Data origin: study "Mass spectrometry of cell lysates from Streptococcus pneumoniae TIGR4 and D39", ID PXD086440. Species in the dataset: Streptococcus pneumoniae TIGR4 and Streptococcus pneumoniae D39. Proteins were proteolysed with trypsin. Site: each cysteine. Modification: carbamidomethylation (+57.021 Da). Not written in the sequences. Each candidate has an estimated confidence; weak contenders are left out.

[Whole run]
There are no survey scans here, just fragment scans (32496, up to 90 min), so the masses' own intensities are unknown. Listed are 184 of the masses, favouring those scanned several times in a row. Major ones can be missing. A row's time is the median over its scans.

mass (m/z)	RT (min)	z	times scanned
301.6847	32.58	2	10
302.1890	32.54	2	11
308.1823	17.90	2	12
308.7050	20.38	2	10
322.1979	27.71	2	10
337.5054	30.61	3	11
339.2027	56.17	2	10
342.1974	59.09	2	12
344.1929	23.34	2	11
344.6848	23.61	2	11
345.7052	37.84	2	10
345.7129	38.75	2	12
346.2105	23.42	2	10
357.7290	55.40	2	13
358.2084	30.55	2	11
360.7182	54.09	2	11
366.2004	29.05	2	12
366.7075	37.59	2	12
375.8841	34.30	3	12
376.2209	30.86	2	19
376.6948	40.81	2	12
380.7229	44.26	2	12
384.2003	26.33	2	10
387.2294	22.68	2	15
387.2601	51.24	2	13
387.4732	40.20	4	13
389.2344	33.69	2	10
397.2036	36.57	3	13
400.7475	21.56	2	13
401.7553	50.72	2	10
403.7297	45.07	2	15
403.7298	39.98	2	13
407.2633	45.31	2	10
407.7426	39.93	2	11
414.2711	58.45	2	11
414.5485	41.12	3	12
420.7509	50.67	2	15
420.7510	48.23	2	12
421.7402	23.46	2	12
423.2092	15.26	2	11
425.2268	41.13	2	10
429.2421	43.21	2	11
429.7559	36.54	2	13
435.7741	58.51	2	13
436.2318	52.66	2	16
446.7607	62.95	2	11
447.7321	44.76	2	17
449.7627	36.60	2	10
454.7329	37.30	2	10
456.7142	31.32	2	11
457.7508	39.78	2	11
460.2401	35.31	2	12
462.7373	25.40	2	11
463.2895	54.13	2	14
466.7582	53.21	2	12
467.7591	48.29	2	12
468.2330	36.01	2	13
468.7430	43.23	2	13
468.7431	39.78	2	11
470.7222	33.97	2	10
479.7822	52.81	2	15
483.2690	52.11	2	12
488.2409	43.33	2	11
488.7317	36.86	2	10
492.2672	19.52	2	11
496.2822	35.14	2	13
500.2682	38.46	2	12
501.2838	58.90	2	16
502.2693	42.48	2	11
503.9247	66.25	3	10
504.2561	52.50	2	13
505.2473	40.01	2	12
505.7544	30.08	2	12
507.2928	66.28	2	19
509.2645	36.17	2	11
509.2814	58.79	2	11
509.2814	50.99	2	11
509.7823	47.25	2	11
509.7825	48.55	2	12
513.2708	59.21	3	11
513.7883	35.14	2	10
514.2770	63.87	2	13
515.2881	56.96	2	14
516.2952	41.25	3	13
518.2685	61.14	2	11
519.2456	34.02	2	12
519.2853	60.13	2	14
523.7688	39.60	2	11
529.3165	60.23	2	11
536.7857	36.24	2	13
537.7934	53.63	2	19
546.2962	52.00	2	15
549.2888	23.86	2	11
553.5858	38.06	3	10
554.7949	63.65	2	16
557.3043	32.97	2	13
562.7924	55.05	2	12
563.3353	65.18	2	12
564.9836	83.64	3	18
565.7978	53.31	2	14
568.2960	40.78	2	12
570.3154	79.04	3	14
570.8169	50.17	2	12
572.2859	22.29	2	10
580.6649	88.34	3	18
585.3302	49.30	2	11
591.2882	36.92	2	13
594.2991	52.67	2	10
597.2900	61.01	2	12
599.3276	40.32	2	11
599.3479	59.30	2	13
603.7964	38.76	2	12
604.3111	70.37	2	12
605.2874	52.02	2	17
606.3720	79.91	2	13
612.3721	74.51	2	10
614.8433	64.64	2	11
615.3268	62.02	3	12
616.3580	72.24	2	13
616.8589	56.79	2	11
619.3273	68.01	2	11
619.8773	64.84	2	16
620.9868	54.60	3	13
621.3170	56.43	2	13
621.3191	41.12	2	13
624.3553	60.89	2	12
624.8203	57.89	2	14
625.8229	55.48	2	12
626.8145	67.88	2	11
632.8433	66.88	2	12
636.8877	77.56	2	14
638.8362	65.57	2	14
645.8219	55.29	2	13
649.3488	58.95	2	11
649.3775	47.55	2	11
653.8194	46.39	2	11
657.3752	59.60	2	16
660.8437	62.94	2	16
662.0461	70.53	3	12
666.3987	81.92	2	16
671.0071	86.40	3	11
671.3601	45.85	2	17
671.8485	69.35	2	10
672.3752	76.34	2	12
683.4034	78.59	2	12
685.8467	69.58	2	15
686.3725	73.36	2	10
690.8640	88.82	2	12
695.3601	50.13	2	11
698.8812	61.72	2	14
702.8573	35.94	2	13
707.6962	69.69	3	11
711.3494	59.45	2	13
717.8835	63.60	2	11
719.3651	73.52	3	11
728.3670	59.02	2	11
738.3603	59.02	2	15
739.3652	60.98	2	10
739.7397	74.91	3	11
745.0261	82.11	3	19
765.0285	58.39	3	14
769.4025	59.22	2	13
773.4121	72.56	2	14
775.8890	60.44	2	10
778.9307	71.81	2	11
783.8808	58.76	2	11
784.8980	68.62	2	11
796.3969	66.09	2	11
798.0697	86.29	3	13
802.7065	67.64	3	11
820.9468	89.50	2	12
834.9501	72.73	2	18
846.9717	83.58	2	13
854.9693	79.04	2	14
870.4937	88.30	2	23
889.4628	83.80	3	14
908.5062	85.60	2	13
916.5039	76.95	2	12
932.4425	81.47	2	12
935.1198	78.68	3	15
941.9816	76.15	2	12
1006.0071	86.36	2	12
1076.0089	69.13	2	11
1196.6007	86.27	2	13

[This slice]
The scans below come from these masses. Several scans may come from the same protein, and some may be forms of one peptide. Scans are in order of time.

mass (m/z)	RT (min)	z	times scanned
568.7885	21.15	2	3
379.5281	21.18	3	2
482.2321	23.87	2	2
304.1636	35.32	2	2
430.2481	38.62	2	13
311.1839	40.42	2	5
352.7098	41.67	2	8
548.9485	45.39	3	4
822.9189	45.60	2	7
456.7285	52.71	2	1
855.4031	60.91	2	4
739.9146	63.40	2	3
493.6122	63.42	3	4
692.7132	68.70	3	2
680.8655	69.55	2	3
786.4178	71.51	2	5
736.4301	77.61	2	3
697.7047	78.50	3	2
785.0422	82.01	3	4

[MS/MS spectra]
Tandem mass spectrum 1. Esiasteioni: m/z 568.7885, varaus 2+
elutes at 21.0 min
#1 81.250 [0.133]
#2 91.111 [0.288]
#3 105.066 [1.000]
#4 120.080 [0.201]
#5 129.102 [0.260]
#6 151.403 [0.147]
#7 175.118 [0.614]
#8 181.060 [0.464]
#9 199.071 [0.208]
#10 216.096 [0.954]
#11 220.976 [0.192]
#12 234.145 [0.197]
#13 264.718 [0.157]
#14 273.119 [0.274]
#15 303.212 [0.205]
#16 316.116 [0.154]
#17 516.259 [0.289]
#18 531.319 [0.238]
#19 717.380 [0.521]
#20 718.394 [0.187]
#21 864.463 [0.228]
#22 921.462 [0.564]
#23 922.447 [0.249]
Annotation: 175.12 -> y1 +R, 303.21 -> y2 +K, 531.32 -> y4 +EV, 717.38 -> y6 +GE, 864.46 -> y7 +F, 921.46 -> y8 +G, 216.10 -> b2 +SQ, 273.12 -> b3 +G, 516.26 -> y9-H2O 2+, 199.07 -> b2-NH3, 120.08 -> F immonium
Leading candidate: SQGFGEEVKR - firm, 99%
Source protein: Glutamyl-tRNA(Gln) amidotransferase subunit A (gatA, Q04M41)

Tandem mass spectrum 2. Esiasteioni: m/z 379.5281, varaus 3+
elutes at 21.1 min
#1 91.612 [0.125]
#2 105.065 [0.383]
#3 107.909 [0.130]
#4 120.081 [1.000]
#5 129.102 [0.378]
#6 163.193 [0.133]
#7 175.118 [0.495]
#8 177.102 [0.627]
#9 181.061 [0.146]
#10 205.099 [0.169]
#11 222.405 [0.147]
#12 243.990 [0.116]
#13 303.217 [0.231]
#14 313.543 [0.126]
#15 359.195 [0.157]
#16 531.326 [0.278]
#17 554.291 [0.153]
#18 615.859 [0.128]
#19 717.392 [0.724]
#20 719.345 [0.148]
Same neutral mass as scan 1, at another charge and at about the same time. The peaks in common include scan 1's y1, y2, y4 and y6.
Annotation: 175.12 -> y1 +R, 303.22 -> y2 +K, 531.33 -> y4 +EV, 717.39 -> y6 +GE, 359.20 -> y6 2+, 177.10 -> internal GF-CO, 205.10 -> internal GF, 120.08 -> F immonium
Leading candidate: SQGFGEEVKR - good, 90%
Source protein: Glutamyl-tRNA(Gln) amidotransferase subunit A (gatA, Q04M41)

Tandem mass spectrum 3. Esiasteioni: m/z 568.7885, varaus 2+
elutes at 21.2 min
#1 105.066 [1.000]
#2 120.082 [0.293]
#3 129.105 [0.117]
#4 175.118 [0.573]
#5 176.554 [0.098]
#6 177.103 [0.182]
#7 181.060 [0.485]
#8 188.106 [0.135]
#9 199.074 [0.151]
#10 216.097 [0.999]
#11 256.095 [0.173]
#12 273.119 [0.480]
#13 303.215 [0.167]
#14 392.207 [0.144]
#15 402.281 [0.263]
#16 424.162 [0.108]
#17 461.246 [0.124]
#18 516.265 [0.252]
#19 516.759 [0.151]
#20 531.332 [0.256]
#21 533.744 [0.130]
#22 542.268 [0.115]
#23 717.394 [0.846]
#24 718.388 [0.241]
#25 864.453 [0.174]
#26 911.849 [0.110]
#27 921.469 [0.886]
The same precursor as scan 1 and at about the same time. The peaks in common include that scan's b2, b3, y1, y2, y4, y6, y7 and y8.
Annotation: 175.12 -> y1 +R, 303.22 -> y2 +K, 402.28 -> y3 +V, 531.33 -> y4 +E, 717.39 -> y6 +GE, 864.45 -> y7 +F, 921.47 -> y8 +G, 461.25 -> y8 2+, 216.10 -> b2 +SQ, 273.12 -> b3 +G, 516.27 -> y9-H2O 2+, 516.76 -> y9-NH3 2+, 199.07 -> b2-NH3, 256.10 -> b3-NH3, 188.11 -> a2, 120.08 -> F immonium
Leading candidate: SQGFGEEVKR - firm, 99%
Source protein: Glutamyl-tRNA(Gln) amidotransferase subunit A (gatA, Q04M41)

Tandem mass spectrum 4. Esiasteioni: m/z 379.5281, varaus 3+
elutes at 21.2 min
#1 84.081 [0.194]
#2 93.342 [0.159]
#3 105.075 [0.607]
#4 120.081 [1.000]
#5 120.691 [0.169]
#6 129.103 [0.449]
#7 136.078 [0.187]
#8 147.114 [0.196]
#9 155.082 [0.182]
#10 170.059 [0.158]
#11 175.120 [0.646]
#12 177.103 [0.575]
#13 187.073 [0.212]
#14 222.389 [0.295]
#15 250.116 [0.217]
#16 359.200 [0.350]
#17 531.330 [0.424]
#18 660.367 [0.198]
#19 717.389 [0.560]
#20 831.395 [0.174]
The same precursor as scan 2 and at about the same time. Recurring here: that scan's y1, y4, y6 and y6 2+.
Annotation: 175.12 -> y1 +R, 531.33 -> y4 +EVK, 660.37 -> y5 +E, 717.39 -> y6 +G, 359.20 -> y6 2+, 187.07 -> internal GE, 84.08 -> K-NH3 immonium, 120.08 -> F immonium
Leading candidate: SQGFGEEVKR - good, 90%
Source protein: Glutamyl-tRNA(Gln) amidotransferase subunit A (gatA, Q04M41)

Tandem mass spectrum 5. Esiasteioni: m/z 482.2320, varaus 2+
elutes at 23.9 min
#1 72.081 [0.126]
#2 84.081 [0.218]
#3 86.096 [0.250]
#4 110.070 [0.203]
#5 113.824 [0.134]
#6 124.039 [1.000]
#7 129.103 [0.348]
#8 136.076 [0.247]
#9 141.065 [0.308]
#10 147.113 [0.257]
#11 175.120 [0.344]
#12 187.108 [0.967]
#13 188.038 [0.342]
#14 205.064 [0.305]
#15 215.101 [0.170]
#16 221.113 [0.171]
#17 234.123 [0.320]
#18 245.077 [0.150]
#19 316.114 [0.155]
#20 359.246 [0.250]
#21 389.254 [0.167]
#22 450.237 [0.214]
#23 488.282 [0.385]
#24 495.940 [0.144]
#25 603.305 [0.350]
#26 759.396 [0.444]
Annotation: 175.12 -> y1 +R, 359.25 -> y3 +AL, 488.28 -> y4 +E, 603.31 -> y5 +D, 759.40 -> y7 +GV, 205.06 -> b2 +GM(ox), 141.07 -> b2-CH4SO, 316.11 -> internal DEA, 72.08 -> V immonium, 86.10 -> L/I immonium
Leading candidate: GM(ox)GVDEALR - firm, 99%
Source protein: GTPase Obg (obg, Q04KK7)

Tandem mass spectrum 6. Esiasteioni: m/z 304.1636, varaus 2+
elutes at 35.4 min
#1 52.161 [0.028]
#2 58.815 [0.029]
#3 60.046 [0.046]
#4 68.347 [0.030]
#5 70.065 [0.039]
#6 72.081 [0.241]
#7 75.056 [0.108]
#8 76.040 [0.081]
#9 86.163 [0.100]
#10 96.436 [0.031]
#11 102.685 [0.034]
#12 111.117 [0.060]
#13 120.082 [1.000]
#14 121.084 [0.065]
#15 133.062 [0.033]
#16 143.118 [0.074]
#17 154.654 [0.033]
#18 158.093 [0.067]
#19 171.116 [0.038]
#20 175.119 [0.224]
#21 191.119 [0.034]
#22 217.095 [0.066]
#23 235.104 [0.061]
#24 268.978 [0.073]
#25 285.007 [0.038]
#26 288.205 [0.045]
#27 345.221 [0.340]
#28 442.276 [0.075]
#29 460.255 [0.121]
Annotation: none
Leading candidate: no peptide assigned

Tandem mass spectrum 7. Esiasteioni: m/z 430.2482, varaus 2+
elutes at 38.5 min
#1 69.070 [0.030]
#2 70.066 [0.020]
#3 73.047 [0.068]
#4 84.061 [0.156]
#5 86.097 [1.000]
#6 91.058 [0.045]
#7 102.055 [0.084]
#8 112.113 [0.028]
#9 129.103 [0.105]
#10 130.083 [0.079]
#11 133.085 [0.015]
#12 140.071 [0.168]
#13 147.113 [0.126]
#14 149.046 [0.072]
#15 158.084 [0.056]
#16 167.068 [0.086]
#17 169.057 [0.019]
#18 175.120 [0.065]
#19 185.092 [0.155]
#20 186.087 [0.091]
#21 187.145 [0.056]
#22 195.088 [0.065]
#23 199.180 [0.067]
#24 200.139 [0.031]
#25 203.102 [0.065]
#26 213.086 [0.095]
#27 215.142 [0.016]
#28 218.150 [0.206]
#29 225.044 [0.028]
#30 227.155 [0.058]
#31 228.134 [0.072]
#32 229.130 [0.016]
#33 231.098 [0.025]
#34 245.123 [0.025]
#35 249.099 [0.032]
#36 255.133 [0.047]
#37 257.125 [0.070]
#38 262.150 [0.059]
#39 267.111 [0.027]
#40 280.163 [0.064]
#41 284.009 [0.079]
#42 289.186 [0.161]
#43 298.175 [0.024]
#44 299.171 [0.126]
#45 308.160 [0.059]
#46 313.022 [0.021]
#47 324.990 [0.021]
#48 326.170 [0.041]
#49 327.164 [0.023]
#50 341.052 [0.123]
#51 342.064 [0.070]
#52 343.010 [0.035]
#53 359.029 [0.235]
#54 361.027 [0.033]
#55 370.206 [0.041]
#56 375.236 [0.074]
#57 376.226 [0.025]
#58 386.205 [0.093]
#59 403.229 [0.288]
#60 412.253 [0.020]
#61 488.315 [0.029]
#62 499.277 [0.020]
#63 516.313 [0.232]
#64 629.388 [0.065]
Annotation: 147.11 -> y1 +K, 218.15 -> y2 +A, 289.19 -> y3 +A, 403.23 -> y4 +N, 516.31 -> y5 +L, 231.10 -> b2 +ET, 129.10 -> y1-H2O, 200.14 -> y2-H2O, 386.21 -> y4-NH3, 213.09 -> b2-H2O, 326.17 -> b3-H2O, 102.06 -> a1, 203.10 -> a2, 186.09 -> internal NA, 228.13 -> internal LN, 257.13 -> internal NAA, 299.17 -> internal LNA, 370.21 -> internal LNAA, 412.25 -> internal ILNA, 86.10 -> L/I immonium
Leading candidate: ETILNAAK - firm, 99%
Source protein: Glutamyl-tRNA(Gln) amidotransferase subunit A (gatA, Q04M41)

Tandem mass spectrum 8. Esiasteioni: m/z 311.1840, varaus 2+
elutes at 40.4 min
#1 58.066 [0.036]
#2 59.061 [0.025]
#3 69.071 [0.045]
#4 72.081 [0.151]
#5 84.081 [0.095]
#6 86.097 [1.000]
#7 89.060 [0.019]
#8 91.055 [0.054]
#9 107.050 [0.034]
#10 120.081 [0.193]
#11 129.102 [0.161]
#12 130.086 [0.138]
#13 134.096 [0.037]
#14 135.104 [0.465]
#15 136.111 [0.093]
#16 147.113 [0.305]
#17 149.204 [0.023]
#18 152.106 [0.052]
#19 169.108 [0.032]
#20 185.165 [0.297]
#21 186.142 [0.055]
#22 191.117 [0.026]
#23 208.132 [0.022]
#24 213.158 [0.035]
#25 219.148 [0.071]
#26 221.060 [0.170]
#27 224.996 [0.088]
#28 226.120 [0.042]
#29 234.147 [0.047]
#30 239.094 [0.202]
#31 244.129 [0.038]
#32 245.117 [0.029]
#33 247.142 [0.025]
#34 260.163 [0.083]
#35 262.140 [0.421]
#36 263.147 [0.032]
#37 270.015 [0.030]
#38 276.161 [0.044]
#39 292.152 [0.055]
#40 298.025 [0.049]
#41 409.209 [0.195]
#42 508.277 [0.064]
Annotation: none
Leading candidate: not identified

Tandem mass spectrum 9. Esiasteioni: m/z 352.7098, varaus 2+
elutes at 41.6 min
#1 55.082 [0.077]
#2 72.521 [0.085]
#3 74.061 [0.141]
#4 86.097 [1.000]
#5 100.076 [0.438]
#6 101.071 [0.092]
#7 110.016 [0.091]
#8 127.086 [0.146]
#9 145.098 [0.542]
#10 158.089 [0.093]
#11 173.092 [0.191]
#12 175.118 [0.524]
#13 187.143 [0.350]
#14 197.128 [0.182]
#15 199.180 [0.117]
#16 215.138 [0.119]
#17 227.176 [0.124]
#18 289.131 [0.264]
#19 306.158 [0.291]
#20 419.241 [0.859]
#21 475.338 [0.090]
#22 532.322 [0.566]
Annotation: none
Leading candidate: unknown

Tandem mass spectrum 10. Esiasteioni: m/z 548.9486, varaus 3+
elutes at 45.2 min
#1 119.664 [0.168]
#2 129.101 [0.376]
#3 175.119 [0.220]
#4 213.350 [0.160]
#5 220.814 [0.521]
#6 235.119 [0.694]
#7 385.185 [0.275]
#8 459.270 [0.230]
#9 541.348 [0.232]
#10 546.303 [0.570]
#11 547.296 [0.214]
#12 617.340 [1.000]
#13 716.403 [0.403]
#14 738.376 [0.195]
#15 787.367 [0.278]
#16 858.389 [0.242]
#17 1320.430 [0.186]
Annotation: 175.12 -> y1 +R, 459.27 -> y4 +GQV, 546.30 -> y5 +S, 617.34 -> y6 +A, 716.40 -> y7 +V, 787.37 -> b10, 858.39 -> b11 +A
Leading candidate: VPGGSSSGSAAAVASGQVR - good, 90%
Source protein: Glutamyl-tRNA(Gln) amidotransferase subunit A (gatA, Q04M41)

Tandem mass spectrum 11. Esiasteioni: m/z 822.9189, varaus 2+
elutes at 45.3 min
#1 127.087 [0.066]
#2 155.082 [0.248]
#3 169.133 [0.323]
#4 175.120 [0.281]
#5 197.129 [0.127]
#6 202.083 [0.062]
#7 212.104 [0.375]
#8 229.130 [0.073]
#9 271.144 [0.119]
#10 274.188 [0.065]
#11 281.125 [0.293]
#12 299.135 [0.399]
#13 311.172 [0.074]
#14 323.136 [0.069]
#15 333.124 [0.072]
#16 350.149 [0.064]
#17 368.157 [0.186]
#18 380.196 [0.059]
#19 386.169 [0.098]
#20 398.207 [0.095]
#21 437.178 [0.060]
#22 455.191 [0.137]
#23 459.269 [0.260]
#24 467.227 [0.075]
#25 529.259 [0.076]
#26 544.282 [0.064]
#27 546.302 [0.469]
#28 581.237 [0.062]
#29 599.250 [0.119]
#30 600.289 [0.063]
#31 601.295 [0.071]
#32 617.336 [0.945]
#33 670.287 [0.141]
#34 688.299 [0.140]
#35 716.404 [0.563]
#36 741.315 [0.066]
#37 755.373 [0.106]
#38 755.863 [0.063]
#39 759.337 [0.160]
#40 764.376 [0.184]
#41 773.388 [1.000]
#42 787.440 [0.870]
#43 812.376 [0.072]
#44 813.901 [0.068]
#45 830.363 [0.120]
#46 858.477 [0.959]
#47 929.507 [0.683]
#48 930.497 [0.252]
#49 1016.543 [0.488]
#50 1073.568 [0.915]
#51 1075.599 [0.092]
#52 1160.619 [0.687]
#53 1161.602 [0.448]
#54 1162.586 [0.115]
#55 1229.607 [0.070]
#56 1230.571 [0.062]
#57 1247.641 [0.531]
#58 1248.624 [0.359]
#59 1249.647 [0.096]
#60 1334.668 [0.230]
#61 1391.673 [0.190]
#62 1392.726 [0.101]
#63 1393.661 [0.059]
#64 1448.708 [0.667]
Same neutral mass as scan 10, at another charge and at about the same time. Shared peaks include scan 10's y1, y4, y5, y6 and y7.
Annotation: 175.12 -> y1 +R, 274.19 -> y2 +V, 459.27 -> y4 +GQ, 546.30 -> y5 +S, 617.34 -> y6 +A, 716.40 -> y7 +V, 787.44 -> y8 +A, 858.48 -> y9 +A, 929.51 -> y10 +A, 1016.54 -> y11 +S, 1073.57 -> y12 +G, 1160.62 -> y13 +S, 1247.64 -> y14 +S, 1334.67 -> y15 +S, 1391.67 -> y16 +G, 1448.71 -> y17 +G, 773.39 -> y18 2+ +P, 197.13 -> b2 +VP, 311.17 -> b4 +GG, 398.21 -> b5 +S, 1229.61 -> y14-H2O, 764.38 -> y18-H2O 2+, 380.20 -> b5-H2O, 467.23 -> b6-H2O, 169.13 -> a2, 813.90 -> parent-H2O 2+, 127.09 -> internal PG-CO, 155.08 -> internal PG, 202.08 -> internal GGS, 212.10 -> internal PGG, 299.14 -> internal PGGS, 386.17 -> internal PGGSS
Leading candidate: VPGGSSSGSAAAVASGQVR - firm, 99%
Source protein: Glutamyl-tRNA(Gln) amidotransferase subunit A (gatA, Q04M41)

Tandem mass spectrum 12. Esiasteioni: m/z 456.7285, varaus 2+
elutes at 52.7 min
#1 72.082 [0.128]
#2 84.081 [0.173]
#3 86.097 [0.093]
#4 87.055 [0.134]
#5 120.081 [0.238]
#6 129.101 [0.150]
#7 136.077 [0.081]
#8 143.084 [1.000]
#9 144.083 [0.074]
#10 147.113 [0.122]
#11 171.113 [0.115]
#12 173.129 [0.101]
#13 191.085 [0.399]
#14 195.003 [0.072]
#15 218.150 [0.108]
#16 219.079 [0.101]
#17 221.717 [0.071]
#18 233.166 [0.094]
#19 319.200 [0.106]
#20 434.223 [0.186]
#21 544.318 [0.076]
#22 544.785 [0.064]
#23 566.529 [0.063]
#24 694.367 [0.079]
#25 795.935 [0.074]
Annotation: 147.11 -> y1 +K, 218.15 -> y2 +A, 319.20 -> y3 +T, 434.22 -> y4 +D, 694.37 -> y6 +FL, 219.08 -> b2 +SM, 129.10 -> y1-H2O, 191.09 -> a2, 84.08 -> K-NH3 immonium, 86.10 -> L/I immonium, 120.08 -> F immonium
Leading candidate: SMFLDTAK - firm, 99%
Source protein: GTPase Obg (obg, Q04KK7)

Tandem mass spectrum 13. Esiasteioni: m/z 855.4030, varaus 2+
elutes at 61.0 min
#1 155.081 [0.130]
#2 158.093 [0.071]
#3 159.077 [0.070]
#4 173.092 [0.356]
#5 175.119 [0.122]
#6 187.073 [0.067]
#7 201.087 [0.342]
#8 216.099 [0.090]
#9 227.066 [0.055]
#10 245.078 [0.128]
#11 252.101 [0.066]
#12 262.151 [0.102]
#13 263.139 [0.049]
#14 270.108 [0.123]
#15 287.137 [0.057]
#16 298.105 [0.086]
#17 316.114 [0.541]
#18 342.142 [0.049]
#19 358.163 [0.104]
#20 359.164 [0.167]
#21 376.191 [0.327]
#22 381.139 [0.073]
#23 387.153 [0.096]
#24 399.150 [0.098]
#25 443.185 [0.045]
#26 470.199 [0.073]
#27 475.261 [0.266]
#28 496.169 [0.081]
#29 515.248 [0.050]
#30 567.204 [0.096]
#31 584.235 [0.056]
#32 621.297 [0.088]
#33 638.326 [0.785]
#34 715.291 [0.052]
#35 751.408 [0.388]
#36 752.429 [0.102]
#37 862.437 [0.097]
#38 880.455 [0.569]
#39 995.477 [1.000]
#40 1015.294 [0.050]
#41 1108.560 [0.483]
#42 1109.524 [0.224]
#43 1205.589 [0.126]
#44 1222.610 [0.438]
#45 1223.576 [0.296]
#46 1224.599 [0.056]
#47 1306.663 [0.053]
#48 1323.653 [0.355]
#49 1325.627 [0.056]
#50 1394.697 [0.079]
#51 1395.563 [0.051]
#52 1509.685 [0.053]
Annotation: 175.12 -> y1 +R, 262.15 -> y2 +S, 376.19 -> y3 +N, 475.26 -> y4 +V, 638.33 -> y5 +Y, 751.41 -> y6 +I, 880.46 -> y7 +E, 995.48 -> y8 +D, 1108.56 -> y9 +L, 1222.61 -> y10 +N, 1323.65 -> y11 +T, 1394.70 -> y12 +A, 201.09 -> b2 +AE, 316.11 -> b3 +D, 387.15 -> b4 +A, 158.09 -> y1-NH3, 359.16 -> y3-NH3, 621.30 -> y5-NH3, 862.44 -> y7-H2O, 1205.59 -> y10-NH3, 298.11 -> b3-H2O, 584.24 -> b6-H2O, 173.09 -> a2, 159.08 -> internal DA-CO, 187.07 -> internal DA, 216.10 -> internal TN, 227.07 -> internal ED-H2O, 245.08 -> internal ED, 263.14 -> internal YV, 287.14 -> internal ATN, 358.16 -> internal LDE
Leading candidate: AEDATNLDEIYVNSR - firm, 99%
Source protein: Glutamyl-tRNA(Gln) amidotransferase subunit A (gatA, Q04M41)

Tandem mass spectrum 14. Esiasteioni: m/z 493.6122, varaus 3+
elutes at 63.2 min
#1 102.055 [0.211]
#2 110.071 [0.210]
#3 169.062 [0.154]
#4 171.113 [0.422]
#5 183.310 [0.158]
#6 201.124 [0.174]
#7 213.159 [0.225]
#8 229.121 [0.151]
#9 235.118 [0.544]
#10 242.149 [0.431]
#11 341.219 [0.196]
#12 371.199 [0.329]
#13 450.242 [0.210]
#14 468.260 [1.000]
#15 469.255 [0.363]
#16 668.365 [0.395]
Annotation: 371.20 -> y3 +HSK, 468.26 -> y4 +P, 668.37 -> y6 +SL, 171.11 -> b2 +LG, 242.15 -> b3 +A, 450.24 -> y4-H2O, 201.12 -> internal SL, 213.16 -> internal IV, 235.12 -> internal PH, 341.22 -> internal GAIV, 102.06 -> E immonium, 110.07 -> H immonium
Leading candidate: LGAIVEEVSLPHSK - good, 90%
Source protein: Glutamyl-tRNA(Gln) amidotransferase subunit A (gatA, Q04M41)

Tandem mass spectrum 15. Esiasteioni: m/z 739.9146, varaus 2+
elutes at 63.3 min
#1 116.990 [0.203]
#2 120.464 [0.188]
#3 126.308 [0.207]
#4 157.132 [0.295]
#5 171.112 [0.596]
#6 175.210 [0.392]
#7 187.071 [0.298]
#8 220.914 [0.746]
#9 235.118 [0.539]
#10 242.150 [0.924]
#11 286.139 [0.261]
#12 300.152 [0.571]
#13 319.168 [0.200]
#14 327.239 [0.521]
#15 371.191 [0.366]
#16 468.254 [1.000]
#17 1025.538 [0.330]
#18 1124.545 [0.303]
The same neutral mass as scan 14, at another charge and at about the same time. Shared peaks include scan 14's b2, b3 and y4.
Annotation: 468.25 -> y4, 1025.54 -> y9, 171.11 -> b2 +LG, 242.15 -> b3 +A
Leading candidate: LGAIVEEVSLPHSK - good, 90%
Source protein: Glutamyl-tRNA(Gln) amidotransferase subunit A (gatA, Q04M41)

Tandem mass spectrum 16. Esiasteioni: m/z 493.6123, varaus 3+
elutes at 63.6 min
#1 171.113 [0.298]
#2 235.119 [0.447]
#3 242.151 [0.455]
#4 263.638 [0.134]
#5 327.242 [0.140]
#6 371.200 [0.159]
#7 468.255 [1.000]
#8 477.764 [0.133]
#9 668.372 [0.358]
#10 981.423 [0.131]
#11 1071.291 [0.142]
Same precursor as scan 14 and at about the same time. Recurring here: that scan's b2, b3, y3, y4 and y6.
Annotation: 371.20 -> y3 +HSK, 468.26 -> y4 +P, 668.37 -> y6 +SL, 171.11 -> b2 +LG, 242.15 -> b3 +A, 235.12 -> internal PH
Leading candidate: LGAIVEEVSLPHSK - good, 90%
Source protein: Glutamyl-tRNA(Gln) amidotransferase subunit A (gatA, Q04M41)

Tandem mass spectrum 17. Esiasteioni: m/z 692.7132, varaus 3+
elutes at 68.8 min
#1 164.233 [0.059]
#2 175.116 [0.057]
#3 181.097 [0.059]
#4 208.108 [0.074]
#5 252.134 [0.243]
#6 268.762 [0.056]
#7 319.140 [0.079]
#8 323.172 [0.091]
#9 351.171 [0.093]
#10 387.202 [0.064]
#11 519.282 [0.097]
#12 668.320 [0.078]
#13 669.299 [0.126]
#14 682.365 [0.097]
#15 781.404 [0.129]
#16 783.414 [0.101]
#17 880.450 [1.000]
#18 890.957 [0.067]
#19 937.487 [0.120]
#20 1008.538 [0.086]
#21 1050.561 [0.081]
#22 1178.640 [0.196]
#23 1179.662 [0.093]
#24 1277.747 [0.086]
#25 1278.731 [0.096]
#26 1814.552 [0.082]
Annotation: 175.12 -> y1 +R, 519.28 -> y5, 682.37 -> y6 +Y, 783.41 -> y7 +T, 880.45 -> y8 +P, 1008.54 -> y9 +K, 1178.64 -> y11 +GL, 208.11 -> b2-H2O, 351.17 -> b4-NH3, 668.32 -> b7-H2O, 669.30 -> b7-NH3, 781.40 -> b8-H2O, 937.49 -> b10-H2O, 1050.56 -> b11-H2O, 1179.66 -> b12-NH3, 319.14 -> internal FNG, 387.20 -> internal PAAF
Leading candidate: QPAAFNGIVGLKPTYGTVSR - good, 90%
Source protein: Glutamyl-tRNA(Gln) amidotransferase subunit A (gatA, Q04M41)

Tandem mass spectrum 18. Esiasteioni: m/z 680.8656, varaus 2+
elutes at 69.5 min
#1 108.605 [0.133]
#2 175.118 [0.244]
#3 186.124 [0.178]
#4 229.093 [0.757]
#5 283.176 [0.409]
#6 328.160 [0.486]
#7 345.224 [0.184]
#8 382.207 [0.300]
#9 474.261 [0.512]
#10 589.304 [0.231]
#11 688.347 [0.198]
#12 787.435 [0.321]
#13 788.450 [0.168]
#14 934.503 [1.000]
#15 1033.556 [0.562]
Annotation: 175.12 -> y1 +R, 345.22 -> y3 +GL, 474.26 -> y4 +E, 589.30 -> y5 +D, 787.44 -> y7 +VV, 934.50 -> y8 +F, 1033.56 -> y9 +V, 229.09 -> b3 +GGN, 328.16 -> b4 +V
Leading candidate: GGNVVFVVDEGLR - firm, 99%
Source protein: GTPase Obg (obg, Q04KK7)

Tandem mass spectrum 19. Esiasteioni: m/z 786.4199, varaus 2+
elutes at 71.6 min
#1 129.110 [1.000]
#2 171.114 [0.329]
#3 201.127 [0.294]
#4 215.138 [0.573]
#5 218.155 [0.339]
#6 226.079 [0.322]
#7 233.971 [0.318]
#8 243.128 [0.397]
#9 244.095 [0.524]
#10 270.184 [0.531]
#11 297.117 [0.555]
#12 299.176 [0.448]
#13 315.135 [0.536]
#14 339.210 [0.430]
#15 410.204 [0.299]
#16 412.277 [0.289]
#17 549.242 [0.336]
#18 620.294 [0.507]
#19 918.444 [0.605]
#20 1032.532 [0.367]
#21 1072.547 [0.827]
Annotation: 218.16 -> y2 +AK, 549.24 -> y5 +SED, 620.29 -> y6 +A, 918.44 -> y9 +NAI, 244.10 -> b2 +EN, 315.14 -> b3 +A, 201.13 -> y2-NH3, 226.08 -> b2-H2O, 297.12 -> b3-H2O, 410.20 -> b4-H2O, 299.18 -> internal NAL
Leading candidate: ENALLLNAIASEDAK - good, 90%
Source protein: Glutamyl-tRNA(Gln) amidotransferase subunit A (gatA, Q04M41)

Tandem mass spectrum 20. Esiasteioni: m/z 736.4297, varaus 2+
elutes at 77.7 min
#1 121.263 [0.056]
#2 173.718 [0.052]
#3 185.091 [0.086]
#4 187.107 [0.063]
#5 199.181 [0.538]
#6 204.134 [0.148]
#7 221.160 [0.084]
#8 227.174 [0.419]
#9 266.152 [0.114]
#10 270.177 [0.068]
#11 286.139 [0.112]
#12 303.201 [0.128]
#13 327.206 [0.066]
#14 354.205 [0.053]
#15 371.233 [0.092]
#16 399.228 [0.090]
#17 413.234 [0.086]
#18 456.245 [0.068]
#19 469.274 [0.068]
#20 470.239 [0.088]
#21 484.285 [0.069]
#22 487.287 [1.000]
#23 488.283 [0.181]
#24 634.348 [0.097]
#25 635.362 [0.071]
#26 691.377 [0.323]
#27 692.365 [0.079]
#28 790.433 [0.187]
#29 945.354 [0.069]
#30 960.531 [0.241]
Annotation: 204.13 -> y2 +GK, 303.20 -> y3 +V, 487.29 -> y5 +PS, 634.35 -> y6 +F, 691.38 -> y7 +G, 790.43 -> y8 +V, 960.53 -> y10 +GL, 227.17 -> b2 +IL, 413.23 -> b4 +AD, 187.11 -> y2-NH3, 469.27 -> y5-H2O, 199.18 -> a2, 185.09 -> internal PS, 270.18 -> internal VGL, 286.14 -> internal ADV
Leading candidate: ILADVGLVGFPSVGK - firm, 99%
Source protein: GTPase Obg (obg, Q04KK7)

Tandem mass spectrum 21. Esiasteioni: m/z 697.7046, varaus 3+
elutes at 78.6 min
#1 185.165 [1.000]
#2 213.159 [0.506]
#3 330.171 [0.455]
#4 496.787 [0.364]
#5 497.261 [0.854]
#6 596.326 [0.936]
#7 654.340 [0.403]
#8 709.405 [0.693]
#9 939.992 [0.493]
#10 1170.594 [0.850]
Annotation: 497.26 -> y5, 596.33 -> y6 +V, 709.41 -> y7 +I, 1170.59 -> y11, 654.34 -> y12 2+ +H, 939.99 -> y17 2+, 213.16 -> b2 +VL, 185.17 -> a2
Leading candidate: VLTDLIEHGQEFIVAHGGR - good, 90%
Source protein: GTPase Obg (obg, Q04KK7)

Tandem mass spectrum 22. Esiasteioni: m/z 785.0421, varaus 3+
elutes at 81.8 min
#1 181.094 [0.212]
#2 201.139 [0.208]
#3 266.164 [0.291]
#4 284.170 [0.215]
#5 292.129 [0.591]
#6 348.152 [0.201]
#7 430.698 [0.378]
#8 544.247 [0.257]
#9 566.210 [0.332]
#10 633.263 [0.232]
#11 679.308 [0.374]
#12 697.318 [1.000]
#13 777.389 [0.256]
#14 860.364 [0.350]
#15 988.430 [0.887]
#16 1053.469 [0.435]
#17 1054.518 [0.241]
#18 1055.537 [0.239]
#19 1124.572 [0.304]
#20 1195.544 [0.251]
Annotation: 284.17 -> y2 +HK, 777.39 -> y7, 1195.54 -> y11, 697.32 -> b6, 860.36 -> b7 +Y, 430.70 -> b7 2+, 988.43 -> b8 +Q, 544.25 -> b9 2+ +V, 566.21 -> b5-H2O, 679.31 -> b6-H2O, 292.13 -> internal YQ, 348.15 -> internal AFE
Leading candidate: HSEETIYQVAAAFEATTGYHK - good, 90%
Source protein: Glutamyl-tRNA(Gln) amidotransferase subunit A (gatA, Q04M41)

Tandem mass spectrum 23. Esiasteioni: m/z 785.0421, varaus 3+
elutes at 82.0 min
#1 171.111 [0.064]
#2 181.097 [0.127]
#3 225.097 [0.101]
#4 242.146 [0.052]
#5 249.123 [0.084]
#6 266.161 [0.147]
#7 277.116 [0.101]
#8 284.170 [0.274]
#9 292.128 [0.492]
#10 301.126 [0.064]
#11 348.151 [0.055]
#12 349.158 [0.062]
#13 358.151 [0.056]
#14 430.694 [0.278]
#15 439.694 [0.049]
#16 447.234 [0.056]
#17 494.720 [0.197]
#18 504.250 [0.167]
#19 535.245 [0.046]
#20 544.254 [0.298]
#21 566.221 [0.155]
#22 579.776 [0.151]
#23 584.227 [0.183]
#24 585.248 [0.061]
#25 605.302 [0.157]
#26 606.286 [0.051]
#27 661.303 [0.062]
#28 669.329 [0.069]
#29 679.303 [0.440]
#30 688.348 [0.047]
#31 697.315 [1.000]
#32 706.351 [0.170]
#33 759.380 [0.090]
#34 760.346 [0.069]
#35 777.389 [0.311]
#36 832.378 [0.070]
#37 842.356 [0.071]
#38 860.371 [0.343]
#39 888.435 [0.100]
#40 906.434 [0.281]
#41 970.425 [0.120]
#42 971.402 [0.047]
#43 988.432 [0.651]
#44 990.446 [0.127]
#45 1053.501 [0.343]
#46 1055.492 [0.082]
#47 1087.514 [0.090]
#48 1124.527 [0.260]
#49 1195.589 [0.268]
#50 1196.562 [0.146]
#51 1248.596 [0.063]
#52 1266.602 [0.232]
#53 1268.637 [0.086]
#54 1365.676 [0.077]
Same precursor as scan 22 and at about the same time. The peaks in common include scan 22's b6, b7, b7 2+, b8, b9 2+, y2 and y7.
Annotation: 284.17 -> y2 +HK, 447.23 -> y3 +Y, 504.25 -> y4 +G, 605.30 -> y5 +T, 706.35 -> y6 +T, 777.39 -> y7 +A, 906.43 -> y8 +E, 1053.50 -> y9 +F, 1124.53 -> y10 +A, 1195.59 -> y11 +A, 1266.60 -> y12 +A, 1365.68 -> y13 +V, 225.10 -> b2 +HS, 584.23 -> b5 +EET, 697.32 -> b6 +I, 349.16 -> b6 2+, 860.37 -> b7 +Y, 430.69 -> b7 2+, 988.43 -> b8 +Q, 494.72 -> b8 2+, 1087.51 -> b9 +V, 544.25 -> b9 2+, 579.78 -> b10 2+ +A, 266.16 -> y2-H2O, 688.35 -> y6-H2O, 759.38 -> y7-H2O, 888.44 -> y8-H2O, 1248.60 -> y12-H2O, 566.22 -> b5-H2O, 679.30 -> b6-H2O, 842.36 -> b7-H2O, 970.43 -> b8-H2O, 971.40 -> b8-NH3, 535.25 -> b9-H2O 2+, 606.29 -> b11-H2O 2+, 832.38 -> a7, 171.11 -> internal VA, 249.12 -> internal FE-CO, 277.12 -> internal FE, 292.13 -> internal YQ, 301.13 -> internal YH, 348.15 -> internal AFE, 358.15 -> internal GYH
Leading candidate: HSEETIYQVAAAFEATTGYHK - firm, 99%
Source protein: Glutamyl-tRNA(Gln) amidotransferase subunit A (gatA, Q04M41)

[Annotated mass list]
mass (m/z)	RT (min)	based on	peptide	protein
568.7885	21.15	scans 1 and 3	SQGFGEEVKR	gatA
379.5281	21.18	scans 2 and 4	SQGFGEEVKR	gatA
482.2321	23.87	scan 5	GM(ox)GVDEALR	obg
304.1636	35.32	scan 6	not assigned	-
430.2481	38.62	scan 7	ETILNAAK	gatA
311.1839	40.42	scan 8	not assigned	-
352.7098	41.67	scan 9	not assigned	-
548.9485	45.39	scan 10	VPGGSSSGSAAAVASGQVR	gatA
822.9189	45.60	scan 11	VPGGSSSGSAAAVASGQVR	gatA
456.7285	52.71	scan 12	SMFLDTAK	obg
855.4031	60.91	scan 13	AEDATNLDEIYVNSR	gatA
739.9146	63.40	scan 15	LGAIVEEVSLPHSK	gatA
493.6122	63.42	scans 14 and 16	LGAIVEEVSLPHSK	gatA
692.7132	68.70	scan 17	QPAAFNGIVGLKPTYGTVSR	gatA
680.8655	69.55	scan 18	GGNVVFVVDEGLR	obg
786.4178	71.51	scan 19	ENALLLNAIASEDAK	gatA
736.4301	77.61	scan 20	ILADVGLVGFPSVGK	obg
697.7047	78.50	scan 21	VLTDLIEHGQEFIVAHGGR	obg
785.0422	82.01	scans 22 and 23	HSEETIYQVAAAFEATTGYHK	gatA

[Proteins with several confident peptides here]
- Scans 1, 2, 3, 4, 7, 10, 11, 13, 14, 15, 16, 17, 19, 22 and 23: 8 peptides of Glutamyl-tRNA(Gln) amidotransferase subunit A (gatA, Q04M41). These scans cover residues 148-166, 179-198, 220-234, 276-283, 288-301, 331-355 and 458-478 of its 488 residues.
- Scans 5, 12, 18, 20 and 21: 5 peptides of GTPase Obg (obg, Q04KK7). These scans cover residues 2-9, 43-55, 105-123, 159-173 and 407-415 of its 436 residues.